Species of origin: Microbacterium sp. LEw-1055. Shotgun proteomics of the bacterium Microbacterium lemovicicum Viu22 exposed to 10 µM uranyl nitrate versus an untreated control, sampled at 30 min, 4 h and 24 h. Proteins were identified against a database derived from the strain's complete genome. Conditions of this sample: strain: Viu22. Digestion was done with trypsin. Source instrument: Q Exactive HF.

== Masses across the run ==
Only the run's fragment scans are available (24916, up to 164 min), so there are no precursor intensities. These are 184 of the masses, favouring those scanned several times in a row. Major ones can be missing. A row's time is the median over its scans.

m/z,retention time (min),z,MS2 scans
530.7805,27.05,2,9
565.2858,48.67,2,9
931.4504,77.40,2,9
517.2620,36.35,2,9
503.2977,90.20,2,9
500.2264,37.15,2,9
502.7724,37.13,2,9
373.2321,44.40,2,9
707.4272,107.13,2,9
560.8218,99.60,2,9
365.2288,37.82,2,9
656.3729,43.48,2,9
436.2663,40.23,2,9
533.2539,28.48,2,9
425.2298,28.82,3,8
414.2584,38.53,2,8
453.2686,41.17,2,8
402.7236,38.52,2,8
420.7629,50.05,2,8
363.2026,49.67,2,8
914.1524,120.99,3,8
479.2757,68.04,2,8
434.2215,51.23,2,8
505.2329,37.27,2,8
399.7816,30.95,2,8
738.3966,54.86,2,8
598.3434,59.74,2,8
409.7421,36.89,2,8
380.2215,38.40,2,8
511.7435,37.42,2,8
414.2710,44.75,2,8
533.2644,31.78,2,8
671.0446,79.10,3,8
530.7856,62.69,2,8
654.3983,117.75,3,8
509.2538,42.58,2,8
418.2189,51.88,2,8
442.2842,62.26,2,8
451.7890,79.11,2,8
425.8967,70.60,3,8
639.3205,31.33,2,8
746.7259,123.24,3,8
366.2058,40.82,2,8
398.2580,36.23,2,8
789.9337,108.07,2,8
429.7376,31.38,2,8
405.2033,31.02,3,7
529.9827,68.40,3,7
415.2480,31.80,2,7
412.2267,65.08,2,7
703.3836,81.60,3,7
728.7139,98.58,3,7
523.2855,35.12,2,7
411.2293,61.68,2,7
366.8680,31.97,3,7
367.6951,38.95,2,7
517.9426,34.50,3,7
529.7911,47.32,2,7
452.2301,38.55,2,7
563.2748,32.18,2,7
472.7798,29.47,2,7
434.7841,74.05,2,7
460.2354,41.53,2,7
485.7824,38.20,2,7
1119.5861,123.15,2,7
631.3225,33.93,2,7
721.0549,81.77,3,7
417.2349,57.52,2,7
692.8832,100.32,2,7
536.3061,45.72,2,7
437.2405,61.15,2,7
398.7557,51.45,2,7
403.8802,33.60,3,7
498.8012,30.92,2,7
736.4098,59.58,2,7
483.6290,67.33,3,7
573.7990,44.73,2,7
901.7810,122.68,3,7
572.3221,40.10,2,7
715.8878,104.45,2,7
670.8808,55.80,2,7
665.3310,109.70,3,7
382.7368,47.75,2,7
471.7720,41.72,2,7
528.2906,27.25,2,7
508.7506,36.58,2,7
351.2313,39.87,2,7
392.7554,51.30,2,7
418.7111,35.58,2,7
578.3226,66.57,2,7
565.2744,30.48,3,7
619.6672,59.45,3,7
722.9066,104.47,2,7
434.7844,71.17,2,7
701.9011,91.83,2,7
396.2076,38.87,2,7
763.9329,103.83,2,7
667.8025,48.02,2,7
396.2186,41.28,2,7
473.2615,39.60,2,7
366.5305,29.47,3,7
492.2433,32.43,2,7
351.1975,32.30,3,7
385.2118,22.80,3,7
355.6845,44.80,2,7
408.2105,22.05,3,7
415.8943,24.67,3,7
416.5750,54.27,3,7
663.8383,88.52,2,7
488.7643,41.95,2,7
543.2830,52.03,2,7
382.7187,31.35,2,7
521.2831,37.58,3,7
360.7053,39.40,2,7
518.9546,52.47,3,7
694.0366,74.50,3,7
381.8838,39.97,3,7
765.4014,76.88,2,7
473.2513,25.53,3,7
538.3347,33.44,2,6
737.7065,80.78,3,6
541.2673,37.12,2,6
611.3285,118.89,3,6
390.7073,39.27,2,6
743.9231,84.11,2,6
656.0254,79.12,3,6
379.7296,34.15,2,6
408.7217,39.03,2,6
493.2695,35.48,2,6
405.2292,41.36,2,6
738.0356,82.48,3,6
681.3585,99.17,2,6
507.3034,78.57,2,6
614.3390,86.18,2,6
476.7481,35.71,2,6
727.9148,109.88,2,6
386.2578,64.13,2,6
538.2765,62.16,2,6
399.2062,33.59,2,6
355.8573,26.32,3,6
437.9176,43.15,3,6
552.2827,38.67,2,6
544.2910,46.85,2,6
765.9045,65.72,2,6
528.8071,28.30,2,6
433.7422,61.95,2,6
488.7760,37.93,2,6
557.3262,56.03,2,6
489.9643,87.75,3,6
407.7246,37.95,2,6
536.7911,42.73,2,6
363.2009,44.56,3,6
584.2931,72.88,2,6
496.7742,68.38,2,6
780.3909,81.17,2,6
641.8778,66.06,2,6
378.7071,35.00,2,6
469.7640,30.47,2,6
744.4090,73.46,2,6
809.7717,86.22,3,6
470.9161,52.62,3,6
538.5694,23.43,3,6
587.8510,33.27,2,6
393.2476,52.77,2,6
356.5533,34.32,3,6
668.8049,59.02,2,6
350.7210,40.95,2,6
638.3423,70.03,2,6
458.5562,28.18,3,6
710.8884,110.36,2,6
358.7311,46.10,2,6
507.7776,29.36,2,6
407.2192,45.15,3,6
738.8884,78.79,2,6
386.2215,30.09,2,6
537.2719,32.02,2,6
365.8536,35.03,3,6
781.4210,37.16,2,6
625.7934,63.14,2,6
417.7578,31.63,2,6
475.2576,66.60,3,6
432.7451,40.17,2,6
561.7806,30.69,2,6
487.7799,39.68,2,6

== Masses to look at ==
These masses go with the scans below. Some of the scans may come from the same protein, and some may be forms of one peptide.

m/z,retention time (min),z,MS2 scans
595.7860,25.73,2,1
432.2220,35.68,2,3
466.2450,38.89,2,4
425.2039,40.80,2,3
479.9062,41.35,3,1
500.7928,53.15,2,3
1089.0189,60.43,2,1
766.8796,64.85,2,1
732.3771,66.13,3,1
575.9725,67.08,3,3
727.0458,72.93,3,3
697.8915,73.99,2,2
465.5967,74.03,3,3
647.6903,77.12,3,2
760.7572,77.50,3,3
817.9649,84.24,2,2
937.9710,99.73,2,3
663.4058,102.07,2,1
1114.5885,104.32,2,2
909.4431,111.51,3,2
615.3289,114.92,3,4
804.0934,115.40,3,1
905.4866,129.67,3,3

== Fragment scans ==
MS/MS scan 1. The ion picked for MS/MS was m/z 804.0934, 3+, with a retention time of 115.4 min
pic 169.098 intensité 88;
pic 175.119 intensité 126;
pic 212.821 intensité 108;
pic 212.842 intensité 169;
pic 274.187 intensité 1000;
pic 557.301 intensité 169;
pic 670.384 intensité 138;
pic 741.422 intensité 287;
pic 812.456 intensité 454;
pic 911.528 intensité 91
Peak annotations:
internal PA 169.098
y1 175.119
y2 274.187
y5 557.301
y6 670.384
y7 741.422
y8 812.456
y9 911.528
Peptide call: GDMLGQLRPAM[Oxidation]AELVAALPADVR, low; or GDM[Oxidation]LGQLRPAMAELVAALPADVR, low
Localization is not certain.

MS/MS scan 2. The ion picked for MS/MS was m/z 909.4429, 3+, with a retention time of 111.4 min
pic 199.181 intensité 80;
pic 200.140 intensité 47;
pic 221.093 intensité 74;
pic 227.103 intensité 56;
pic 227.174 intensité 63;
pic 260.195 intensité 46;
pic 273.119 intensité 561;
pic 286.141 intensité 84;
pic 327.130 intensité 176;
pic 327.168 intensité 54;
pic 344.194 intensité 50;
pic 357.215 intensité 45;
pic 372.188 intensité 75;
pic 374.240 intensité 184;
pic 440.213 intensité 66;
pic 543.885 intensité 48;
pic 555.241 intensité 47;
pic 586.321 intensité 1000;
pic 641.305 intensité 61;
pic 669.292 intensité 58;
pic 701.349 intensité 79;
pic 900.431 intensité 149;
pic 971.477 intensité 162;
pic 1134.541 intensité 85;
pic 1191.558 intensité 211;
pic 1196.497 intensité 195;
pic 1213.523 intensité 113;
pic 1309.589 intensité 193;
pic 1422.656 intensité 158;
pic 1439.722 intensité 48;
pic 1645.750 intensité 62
Peak annotations:
internal IL-CO 199.181
internal GY 221.093
internal IL 227.174
y2 260.195
b3 273.119
internal PDN 327.130
a4 344.194
y3-NH3 357.215
b4 372.188
y3 374.240
internal PDNL 440.213
y5 586.321
y6 701.349
y8 900.431
y9 971.477
y10 1134.541
y11 1191.558
b12 1196.497
b13 1309.589
b14 1422.656
Peptide call: SGQVDAVTTDEAILIGYAAQDPDNLK, carrying a sodium ion in place of a proton (+21.982 Da) at an undetermined site, high

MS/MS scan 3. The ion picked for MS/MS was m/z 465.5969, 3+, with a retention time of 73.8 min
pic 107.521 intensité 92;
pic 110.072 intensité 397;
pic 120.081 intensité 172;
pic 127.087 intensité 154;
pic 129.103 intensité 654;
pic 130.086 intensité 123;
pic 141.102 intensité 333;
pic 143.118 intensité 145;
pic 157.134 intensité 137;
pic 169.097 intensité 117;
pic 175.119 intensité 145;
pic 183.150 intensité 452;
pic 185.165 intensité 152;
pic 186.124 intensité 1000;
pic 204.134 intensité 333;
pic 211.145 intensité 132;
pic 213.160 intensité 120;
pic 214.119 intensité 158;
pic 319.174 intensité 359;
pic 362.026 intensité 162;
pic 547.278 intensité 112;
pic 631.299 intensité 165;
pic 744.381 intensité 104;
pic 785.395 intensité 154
Peak annotations:
immonium H 110.072
y1 175.119
a2 186.124
b2 214.119
y3 319.174
y5 547.278
y7 785.395
Peptide call: NVVLALTHLDGSR, high

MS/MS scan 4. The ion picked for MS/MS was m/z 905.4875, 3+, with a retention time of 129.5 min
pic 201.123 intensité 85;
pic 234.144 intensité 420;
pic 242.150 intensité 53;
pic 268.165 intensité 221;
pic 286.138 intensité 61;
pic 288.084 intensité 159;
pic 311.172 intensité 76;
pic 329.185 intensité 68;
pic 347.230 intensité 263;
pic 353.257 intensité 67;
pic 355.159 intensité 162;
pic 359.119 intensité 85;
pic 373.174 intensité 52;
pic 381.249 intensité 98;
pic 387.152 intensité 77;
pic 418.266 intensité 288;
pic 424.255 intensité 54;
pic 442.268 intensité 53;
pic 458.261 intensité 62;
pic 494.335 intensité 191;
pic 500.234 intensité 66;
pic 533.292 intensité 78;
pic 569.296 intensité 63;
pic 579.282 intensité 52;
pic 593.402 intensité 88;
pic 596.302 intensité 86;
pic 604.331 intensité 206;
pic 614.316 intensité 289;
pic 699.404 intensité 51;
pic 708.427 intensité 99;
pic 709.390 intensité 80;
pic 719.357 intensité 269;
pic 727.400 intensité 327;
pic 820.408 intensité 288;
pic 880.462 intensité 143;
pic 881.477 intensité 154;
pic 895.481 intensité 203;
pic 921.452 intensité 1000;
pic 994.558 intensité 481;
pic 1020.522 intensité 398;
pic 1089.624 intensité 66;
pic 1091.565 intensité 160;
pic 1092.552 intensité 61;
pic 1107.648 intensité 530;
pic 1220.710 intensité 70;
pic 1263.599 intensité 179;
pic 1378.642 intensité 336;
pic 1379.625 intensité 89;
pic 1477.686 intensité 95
Peak annotations: -
Peptide call: none found

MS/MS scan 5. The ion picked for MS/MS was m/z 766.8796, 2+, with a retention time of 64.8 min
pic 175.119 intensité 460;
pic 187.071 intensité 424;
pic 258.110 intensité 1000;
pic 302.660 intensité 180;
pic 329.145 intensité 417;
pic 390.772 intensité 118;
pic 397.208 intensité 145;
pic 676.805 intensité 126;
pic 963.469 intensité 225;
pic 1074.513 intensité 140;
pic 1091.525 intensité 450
Peak annotations:
y1 175.119
b2 187.071
b3 258.110
b4 329.145
y9 963.469
y10-NH3 1074.513
y10 1091.525
Peptide call: DAAAIQTSADELTAR, high

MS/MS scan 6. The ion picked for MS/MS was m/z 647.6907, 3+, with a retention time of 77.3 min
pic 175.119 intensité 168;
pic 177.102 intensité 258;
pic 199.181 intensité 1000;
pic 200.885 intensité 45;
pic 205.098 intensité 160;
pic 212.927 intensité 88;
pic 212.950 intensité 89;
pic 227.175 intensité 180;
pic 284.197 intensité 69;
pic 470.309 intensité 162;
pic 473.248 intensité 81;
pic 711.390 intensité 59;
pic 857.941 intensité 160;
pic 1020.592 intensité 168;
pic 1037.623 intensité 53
Peak annotations:
y1 175.119
internal GF-CO 177.102
a2 199.181
internal GF 205.098
b2 227.175
b3 284.197
y4 473.248
y6-NH3 711.390
y15 2+ 857.941
y9-NH3 1020.592
y9 1037.623
Peptide call: LIGFETNEPLVVRPNSR, high

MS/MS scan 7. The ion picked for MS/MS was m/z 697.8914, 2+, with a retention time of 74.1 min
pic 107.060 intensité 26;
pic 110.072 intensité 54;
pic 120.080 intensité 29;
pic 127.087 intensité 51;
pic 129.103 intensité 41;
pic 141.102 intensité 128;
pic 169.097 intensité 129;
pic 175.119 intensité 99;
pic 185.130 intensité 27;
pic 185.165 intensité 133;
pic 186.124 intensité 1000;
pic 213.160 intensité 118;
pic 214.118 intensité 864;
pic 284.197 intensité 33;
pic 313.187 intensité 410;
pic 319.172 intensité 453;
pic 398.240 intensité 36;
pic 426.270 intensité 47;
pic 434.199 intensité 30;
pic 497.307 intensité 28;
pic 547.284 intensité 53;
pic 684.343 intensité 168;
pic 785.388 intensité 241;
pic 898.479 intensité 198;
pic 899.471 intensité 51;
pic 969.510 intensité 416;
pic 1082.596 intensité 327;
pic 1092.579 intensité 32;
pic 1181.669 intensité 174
The same neutral mass as scan 3, in a different charge state and at about the same time. The peaks in common include that scan's b2, y1, y3, y5 and y7.
Peak annotations:
immonium H 110.072
y1 175.119
internal LA 185.130
internal VL-CO 185.165
a2 186.124
internal VL 213.160
b2 214.118
internal VLA 284.197
b3 313.187
y3 319.172
b4 426.270
y4 434.199
b5 497.307
y5 547.284
y6 684.343
y7 785.388
y8 898.479
y9 969.510
y10 1082.596
y11 1181.669
Peptide call: NVVLALTHLDGSR, very high

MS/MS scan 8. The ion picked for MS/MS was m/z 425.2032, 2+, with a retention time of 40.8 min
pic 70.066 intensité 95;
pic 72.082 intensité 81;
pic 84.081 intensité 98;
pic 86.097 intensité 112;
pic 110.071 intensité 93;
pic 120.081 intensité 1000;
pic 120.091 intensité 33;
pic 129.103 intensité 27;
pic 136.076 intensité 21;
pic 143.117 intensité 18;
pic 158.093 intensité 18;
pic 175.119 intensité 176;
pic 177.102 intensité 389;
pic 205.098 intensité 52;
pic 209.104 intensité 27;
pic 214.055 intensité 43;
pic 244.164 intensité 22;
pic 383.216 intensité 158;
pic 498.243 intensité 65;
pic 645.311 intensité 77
Peak annotations:
immonium H 110.071
immonium F 120.081
y1-NH3 158.093
y1 175.119
a2 177.102
b2 205.098
internal AH 209.104
y3 383.216
y4 498.243
y5 645.311
Peptide call: GFFDAHR, very high

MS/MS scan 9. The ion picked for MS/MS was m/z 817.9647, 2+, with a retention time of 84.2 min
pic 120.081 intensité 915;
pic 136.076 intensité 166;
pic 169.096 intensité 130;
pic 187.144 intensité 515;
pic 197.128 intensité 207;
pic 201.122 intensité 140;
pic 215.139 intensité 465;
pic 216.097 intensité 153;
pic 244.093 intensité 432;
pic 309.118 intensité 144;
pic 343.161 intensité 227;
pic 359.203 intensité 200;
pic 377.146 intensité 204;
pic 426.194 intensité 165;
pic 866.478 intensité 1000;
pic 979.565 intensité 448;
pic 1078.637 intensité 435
Peak annotations:
internal PA 169.096
a2 187.144
b2-H2O 197.128
b2 215.139
internal DQ-CO 216.097
internal DQ 244.093
internal DQV 343.161
y9 866.478
y10 979.565
y11 1078.637
Peptide call: TIDQVVLPAAGLRPNA, high

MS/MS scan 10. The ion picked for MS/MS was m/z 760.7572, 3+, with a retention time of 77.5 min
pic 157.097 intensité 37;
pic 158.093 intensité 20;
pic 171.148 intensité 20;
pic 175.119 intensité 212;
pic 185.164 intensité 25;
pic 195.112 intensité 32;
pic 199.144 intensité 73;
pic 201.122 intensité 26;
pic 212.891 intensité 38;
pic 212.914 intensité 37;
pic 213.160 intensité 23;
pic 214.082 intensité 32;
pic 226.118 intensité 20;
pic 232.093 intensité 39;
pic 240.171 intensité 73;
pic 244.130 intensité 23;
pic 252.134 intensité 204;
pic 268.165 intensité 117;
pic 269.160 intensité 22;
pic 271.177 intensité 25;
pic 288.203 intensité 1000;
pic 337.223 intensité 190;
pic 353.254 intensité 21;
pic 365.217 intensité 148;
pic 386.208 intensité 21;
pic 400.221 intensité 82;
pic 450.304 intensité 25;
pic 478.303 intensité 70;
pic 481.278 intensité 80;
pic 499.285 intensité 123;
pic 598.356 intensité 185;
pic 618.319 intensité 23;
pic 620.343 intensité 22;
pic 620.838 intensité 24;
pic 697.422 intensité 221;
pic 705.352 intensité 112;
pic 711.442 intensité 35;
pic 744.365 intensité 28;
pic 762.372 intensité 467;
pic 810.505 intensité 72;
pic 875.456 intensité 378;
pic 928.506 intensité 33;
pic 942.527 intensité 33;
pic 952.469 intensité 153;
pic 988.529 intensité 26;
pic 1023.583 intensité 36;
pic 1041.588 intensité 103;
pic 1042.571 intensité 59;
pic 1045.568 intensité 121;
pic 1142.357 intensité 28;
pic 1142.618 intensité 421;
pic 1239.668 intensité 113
Peak annotations:
b2 157.097
y1-NH3 158.093
internal VV-CO 171.148
y1 175.119
internal VI-CO 185.164
internal PP 195.112
internal VV 199.144
internal IS 201.122
internal VI 213.160
internal SGS-H2O 214.082
internal SGS 232.093
a3 244.130
internal PPG 252.134
internal PGI 268.165
y2-NH3 271.177
y2 288.203
internal PPGI 365.217
y3-NH3 386.208
b4 400.221
internal PPGII 478.303
b5-H2O 481.278
b5 499.285
b6 598.356
y5 618.319
y12 2+ 620.343
b7 697.422
y6 705.352
y7-H2O 744.365
y7 762.372
b8 810.505
y8 875.456
y9 988.529
b11-H2O 1023.583
b11 1041.588
y10 1045.568
y11 1142.618
y12 1239.668
Peptide call: VGDKVVVISGSPPGIIGSTNDIR, very high

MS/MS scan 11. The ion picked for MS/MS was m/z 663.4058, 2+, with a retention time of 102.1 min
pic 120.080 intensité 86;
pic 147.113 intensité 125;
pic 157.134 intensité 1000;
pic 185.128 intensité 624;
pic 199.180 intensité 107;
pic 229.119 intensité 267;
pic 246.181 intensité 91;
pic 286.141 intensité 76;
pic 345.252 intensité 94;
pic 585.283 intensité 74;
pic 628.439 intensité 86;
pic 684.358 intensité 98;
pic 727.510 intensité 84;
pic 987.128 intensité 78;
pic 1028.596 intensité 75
Peak annotations:
y1 147.113
a2 157.134
b2 185.128
internal LD 229.119
y2 246.181
internal ADV 286.141
y3 345.252
y6 628.439
y7 727.510
y10 1028.596
Peptide call: ALLDADVALVVVK, very high
Source protein: Signal recognition particle protein (ffh, A0AAD3ZZP9, Microbacterium maritypicum)

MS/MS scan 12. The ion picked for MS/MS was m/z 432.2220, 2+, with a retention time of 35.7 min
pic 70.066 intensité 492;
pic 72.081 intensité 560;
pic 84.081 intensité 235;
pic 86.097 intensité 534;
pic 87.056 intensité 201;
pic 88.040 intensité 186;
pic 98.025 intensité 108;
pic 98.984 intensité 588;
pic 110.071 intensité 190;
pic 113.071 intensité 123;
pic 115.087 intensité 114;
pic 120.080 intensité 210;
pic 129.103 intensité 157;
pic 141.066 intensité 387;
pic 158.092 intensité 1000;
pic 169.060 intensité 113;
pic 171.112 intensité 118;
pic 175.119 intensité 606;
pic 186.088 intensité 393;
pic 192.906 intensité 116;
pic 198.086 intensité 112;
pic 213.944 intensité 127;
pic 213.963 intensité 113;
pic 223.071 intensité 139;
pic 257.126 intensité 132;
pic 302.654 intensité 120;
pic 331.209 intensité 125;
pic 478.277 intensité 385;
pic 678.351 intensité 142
Peak annotations:
immonium V 72.081
a1 87.056
immonium F 120.080
a2 158.092
b2-NH3 169.060
y1 175.119
b2 186.088
b3 257.126
y3 331.209
y4 478.277
y6 678.351
Peptide call: NAAEFGVR, very high
Source protein: 3-isopropylmalate dehydratase large subunit (leuC, A0ACD4B1P6, Microbacterium maritypicum)

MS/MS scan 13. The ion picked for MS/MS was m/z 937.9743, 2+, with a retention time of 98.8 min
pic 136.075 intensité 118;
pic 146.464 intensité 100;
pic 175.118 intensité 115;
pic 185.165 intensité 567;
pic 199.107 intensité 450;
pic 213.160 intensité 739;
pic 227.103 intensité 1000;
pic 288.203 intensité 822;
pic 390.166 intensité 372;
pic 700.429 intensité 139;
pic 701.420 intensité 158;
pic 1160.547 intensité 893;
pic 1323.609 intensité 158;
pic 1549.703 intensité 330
Peak annotations:
immonium Y 136.075
y1 175.118
a2 185.165
internal PT 199.107
b2 213.160
internal PE 227.103
y2 288.203
internal PEY 390.166
y10 1160.547
y11 1323.609
y13 1549.703
Peptide call: VLLPEYPTDDLESDLR, high

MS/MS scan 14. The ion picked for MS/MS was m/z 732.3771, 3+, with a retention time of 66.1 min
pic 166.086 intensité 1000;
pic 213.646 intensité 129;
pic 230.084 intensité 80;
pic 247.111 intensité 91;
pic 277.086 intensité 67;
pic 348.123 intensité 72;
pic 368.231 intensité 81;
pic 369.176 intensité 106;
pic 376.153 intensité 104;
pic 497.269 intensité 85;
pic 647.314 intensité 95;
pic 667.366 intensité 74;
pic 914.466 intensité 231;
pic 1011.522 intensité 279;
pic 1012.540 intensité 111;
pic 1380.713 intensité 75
Peak annotations:
b2 247.111
internal M[Oxidation]EA 348.123
internal KPAA 368.231
internal PAAE 369.176
b3 376.153
y5 647.314
y8 914.466
y9 1011.522
Peptide call: VM[Oxidation]EAAGIKPAAEPPGIWDQAK, high

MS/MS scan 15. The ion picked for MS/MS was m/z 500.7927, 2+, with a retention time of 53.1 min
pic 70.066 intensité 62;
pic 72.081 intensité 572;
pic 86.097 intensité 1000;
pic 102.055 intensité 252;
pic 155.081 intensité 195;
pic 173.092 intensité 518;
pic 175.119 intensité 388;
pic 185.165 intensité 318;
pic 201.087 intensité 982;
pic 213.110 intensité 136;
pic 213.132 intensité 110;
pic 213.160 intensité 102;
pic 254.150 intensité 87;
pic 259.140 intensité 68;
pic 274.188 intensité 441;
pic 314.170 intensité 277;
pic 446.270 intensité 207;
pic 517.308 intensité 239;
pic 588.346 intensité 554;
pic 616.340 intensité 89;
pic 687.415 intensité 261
Peak annotations:
immonium V 72.081
immonium L/I 86.097
immonium E 102.055
a2 173.092
y1 175.119
internal LV-CO 185.165
b2 201.087
internal LV 213.160
y2-NH3 259.140
b3 314.170
y4 446.270
y5 517.308
y6 588.346
y7 687.415
Peptide call: AELVAAGLTR, very high

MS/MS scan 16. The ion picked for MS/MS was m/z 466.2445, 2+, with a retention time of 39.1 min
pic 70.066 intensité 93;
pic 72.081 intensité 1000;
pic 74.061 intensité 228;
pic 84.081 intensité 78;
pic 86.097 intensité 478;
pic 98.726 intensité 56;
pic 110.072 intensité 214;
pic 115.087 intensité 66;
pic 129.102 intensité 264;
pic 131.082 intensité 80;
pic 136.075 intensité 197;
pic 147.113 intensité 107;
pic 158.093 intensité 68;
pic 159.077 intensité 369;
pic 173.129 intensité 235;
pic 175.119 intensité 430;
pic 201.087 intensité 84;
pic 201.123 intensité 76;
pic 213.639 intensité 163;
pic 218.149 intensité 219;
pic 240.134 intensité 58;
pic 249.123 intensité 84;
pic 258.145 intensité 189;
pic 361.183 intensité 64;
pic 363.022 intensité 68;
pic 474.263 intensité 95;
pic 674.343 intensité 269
Peak annotations:
immonium V 72.081
a1 74.061
immonium L/I 86.097
a2 131.082
y1-NH3 158.093
b2 159.077
y1 175.119
internal AE 201.087
b3-H2O 240.134
b3 258.145
y3 361.183
y4 474.263
y6 674.343
Peptide call: TGVAELADR, very high

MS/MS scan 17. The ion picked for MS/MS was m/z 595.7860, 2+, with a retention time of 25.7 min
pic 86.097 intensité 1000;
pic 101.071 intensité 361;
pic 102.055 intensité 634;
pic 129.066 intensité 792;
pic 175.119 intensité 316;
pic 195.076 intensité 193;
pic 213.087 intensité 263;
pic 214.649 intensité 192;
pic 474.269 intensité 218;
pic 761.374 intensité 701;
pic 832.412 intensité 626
Peak annotations:
a2 101.071
immonium E 102.055
b2 129.066
y1 175.119
y4 474.269
y7 761.374
y8 832.412
Peptide call: GAETASAEEVAR, high

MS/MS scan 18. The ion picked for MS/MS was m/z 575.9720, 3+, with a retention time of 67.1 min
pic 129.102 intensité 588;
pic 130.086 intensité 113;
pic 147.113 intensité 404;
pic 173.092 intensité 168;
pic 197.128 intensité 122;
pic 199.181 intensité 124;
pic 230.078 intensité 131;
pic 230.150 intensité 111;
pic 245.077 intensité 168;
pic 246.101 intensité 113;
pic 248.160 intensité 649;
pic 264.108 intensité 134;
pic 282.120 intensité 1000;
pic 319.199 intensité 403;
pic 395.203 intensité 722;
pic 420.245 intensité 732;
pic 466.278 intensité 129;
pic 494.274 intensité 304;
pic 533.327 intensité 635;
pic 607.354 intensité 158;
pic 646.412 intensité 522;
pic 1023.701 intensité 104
Peak annotations:
y1-H2O 129.102
y1-NH3 130.086
y1 147.113
internal TA 173.092
internal DN 230.078
y2-H2O 230.150
internal DE 245.077
y2 248.160
b3-H2O 264.108
b3 282.120
y3 319.199
b4 395.203
y4 420.245
a5 466.278
b5 494.274
y5 533.327
b6 607.354
y6 646.412
Peptide call: GSHIVLDNDELLTATK, very high

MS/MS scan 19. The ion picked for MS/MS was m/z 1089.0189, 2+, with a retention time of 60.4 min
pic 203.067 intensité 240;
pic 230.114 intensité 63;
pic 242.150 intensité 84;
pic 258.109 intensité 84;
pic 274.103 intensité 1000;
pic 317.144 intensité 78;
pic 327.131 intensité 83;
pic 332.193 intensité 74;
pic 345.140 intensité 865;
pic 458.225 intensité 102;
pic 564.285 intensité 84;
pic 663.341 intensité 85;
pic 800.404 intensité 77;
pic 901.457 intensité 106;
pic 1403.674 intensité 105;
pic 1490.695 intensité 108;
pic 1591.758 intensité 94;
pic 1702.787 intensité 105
Peak annotations:
b2 203.067
internal QT 230.114
internal IQ 242.150
internal DAA 258.109
b3 274.103
a4 317.144
b4-H2O 327.131
y3 332.193
b4 345.140
b5 458.225
y5 564.285
y6 663.341
y7 800.404
y8 901.457
y13 1403.674
y14 1490.695
y15 1591.758
y16-NH3 1702.787
Peptide call: SDAAIQTSGGTTWTHVTMNAK, very high

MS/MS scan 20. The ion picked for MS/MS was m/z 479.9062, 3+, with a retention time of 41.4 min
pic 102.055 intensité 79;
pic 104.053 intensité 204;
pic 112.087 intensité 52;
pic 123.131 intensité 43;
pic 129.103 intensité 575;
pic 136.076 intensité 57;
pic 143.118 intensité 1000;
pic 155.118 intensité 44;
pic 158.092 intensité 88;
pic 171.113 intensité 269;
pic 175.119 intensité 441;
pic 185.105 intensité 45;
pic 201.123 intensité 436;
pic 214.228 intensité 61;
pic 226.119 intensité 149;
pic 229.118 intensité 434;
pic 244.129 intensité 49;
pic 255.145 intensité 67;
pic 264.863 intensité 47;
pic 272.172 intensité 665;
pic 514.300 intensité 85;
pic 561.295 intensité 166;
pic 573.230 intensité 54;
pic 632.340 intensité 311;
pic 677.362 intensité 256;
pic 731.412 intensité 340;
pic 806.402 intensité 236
Peak annotations:
immonium E 102.055
immonium M 104.053
immonium R-NH3 112.087
immonium Y 136.076
a2 143.118
y1-NH3 158.092
b2 171.113
y1 175.119
internal DK 244.129
y2-NH3 255.145
y2 272.172
y4 514.300
y5 677.362
y6 806.402
Peptide call: AVMSDKEYIEPR, very high

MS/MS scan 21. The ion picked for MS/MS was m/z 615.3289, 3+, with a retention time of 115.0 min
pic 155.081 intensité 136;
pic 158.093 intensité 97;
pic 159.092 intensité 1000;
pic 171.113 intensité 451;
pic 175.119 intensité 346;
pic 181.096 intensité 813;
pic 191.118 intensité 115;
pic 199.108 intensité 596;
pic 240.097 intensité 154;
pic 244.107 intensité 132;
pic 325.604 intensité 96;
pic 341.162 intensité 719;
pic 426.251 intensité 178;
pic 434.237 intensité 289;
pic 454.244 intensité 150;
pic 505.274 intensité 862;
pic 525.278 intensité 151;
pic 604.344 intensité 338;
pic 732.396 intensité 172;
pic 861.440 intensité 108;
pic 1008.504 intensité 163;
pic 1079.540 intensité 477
Peak annotations: -
Peptide call: no reliable match

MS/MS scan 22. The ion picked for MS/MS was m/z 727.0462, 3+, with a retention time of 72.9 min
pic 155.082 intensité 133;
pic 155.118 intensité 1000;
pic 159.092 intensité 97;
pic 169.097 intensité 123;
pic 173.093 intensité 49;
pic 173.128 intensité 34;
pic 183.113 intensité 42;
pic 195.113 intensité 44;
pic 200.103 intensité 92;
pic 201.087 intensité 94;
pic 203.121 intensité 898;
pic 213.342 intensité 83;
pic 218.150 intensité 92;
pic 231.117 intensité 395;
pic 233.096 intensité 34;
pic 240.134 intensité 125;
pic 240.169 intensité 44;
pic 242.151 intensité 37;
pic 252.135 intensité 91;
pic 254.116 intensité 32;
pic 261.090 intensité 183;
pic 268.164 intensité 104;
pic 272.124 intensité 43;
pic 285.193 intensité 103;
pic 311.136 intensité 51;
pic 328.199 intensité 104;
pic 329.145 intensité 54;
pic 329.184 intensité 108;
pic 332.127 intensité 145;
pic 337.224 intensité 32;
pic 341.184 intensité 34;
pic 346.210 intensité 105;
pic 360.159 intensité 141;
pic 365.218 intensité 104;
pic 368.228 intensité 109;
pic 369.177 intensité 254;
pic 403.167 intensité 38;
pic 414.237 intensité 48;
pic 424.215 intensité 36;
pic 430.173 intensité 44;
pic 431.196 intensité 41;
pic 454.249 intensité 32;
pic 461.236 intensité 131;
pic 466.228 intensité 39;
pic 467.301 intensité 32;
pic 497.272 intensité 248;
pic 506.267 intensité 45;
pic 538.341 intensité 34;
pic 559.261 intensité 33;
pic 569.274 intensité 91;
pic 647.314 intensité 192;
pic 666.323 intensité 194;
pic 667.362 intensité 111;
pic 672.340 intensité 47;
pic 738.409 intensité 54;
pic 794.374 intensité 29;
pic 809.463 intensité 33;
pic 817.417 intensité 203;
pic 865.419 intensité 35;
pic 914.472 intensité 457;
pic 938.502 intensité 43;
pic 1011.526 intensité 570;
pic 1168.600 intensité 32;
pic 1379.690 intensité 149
Against scan 14, the neutral mass is about 15.99 Da lighter. The peaks in common include scan 14's y5, y8 and y9. Moved by the same mass: that scan's b2 to 231.117, b3 to 360.159.
Peak annotations:
internal PG 155.082
immonium W 159.092
internal PA 169.097
internal EA-CO 173.093
internal PP 195.113
internal QA 200.103
internal EA 201.087
a2 203.121
y2 218.150
b2 231.117
internal ME-CO 233.096
internal PAA 240.134
internal AGI 242.151
internal PPG 252.135
internal EAA-H2O 254.116
internal ME 261.090
internal PGI 268.164
internal EAA 272.124
y3-H2O 328.199
internal EAAG 329.145
y3-NH3 329.184
internal MEA 332.127
y3 346.210
b3 360.159
internal PPGI 365.218
internal KPAA 368.228
internal PAAE 369.177
internal MEAA 403.167
internal WDQ 430.173
b4 431.196
y4 461.236
internal PAAEP 466.228
y9 2+ 506.267
internal PGIWD 569.274
y5 647.314
internal PPGIWD 666.323
b7 672.340
y7 817.417
y8 914.472
y9 1011.526
b12 1168.600
y13 1379.690
Peptide call: VMEAAGIKPAAEPPGIWDQAK, very high

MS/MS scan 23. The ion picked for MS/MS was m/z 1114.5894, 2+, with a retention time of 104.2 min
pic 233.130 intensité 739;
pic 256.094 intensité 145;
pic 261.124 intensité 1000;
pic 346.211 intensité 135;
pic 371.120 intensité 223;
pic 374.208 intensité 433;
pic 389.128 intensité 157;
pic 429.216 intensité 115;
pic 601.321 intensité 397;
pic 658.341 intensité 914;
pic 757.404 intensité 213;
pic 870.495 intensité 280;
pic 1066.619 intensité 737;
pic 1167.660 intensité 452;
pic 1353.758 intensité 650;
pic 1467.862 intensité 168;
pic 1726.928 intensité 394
Peak annotations:
internal PY-CO 233.130
internal PY 261.124
internal PYI 374.208
internal DDGT 389.128
y5 601.321
y6 658.341
y7 757.404
y8 870.495
y10 1066.619
y11 1167.660
y13 1353.758
Peptide call: LDDGTPYISVTPVLVGPEEVK, high

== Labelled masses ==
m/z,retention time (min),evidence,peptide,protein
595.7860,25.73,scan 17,GAETASAEEVAR,-
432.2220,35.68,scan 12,NAAEFGVR,leuC
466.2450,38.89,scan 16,TGVAELADR,-
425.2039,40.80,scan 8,GFFDAHR,-
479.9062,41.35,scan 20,AVMSDKEYIEPR,-
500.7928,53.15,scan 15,AELVAAGLTR,-
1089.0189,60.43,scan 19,SDAAIQTSGGTTWTHVTMNAK,-
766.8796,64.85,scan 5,DAAAIQTSADELTAR,-
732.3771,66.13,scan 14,VM[Oxidation]EAAGIKPAAEPPGIWDQAK,-
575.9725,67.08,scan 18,GSHIVLDNDELLTATK,-
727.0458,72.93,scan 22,VMEAAGIKPAAEPPGIWDQAK,-
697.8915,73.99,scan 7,NVVLALTHLDGSR,-
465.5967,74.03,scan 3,NVVLALTHLDGSR,-
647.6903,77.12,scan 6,LIGFETNEPLVVRPNSR,-
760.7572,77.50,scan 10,VGDKVVVISGSPPGIIGSTNDIR,-
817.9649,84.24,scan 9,TIDQVVLPAAGLRPNA,-
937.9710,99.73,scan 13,VLLPEYPTDDLESDLR,-
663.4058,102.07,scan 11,ALLDADVALVVVK,ffh
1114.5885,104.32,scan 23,LDDGTPYISVTPVLVGPEEVK,-
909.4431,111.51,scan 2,SGQVDAVTTDEAILIGYAAQDPDNLK + a sodium ion in place of a proton (+21.982 Da) (site open),-
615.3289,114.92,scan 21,unknown,-
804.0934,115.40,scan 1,GDMLGQLRPAM[Oxidation]AELVAALPADVR (site uncertain),-
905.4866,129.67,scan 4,unknown,-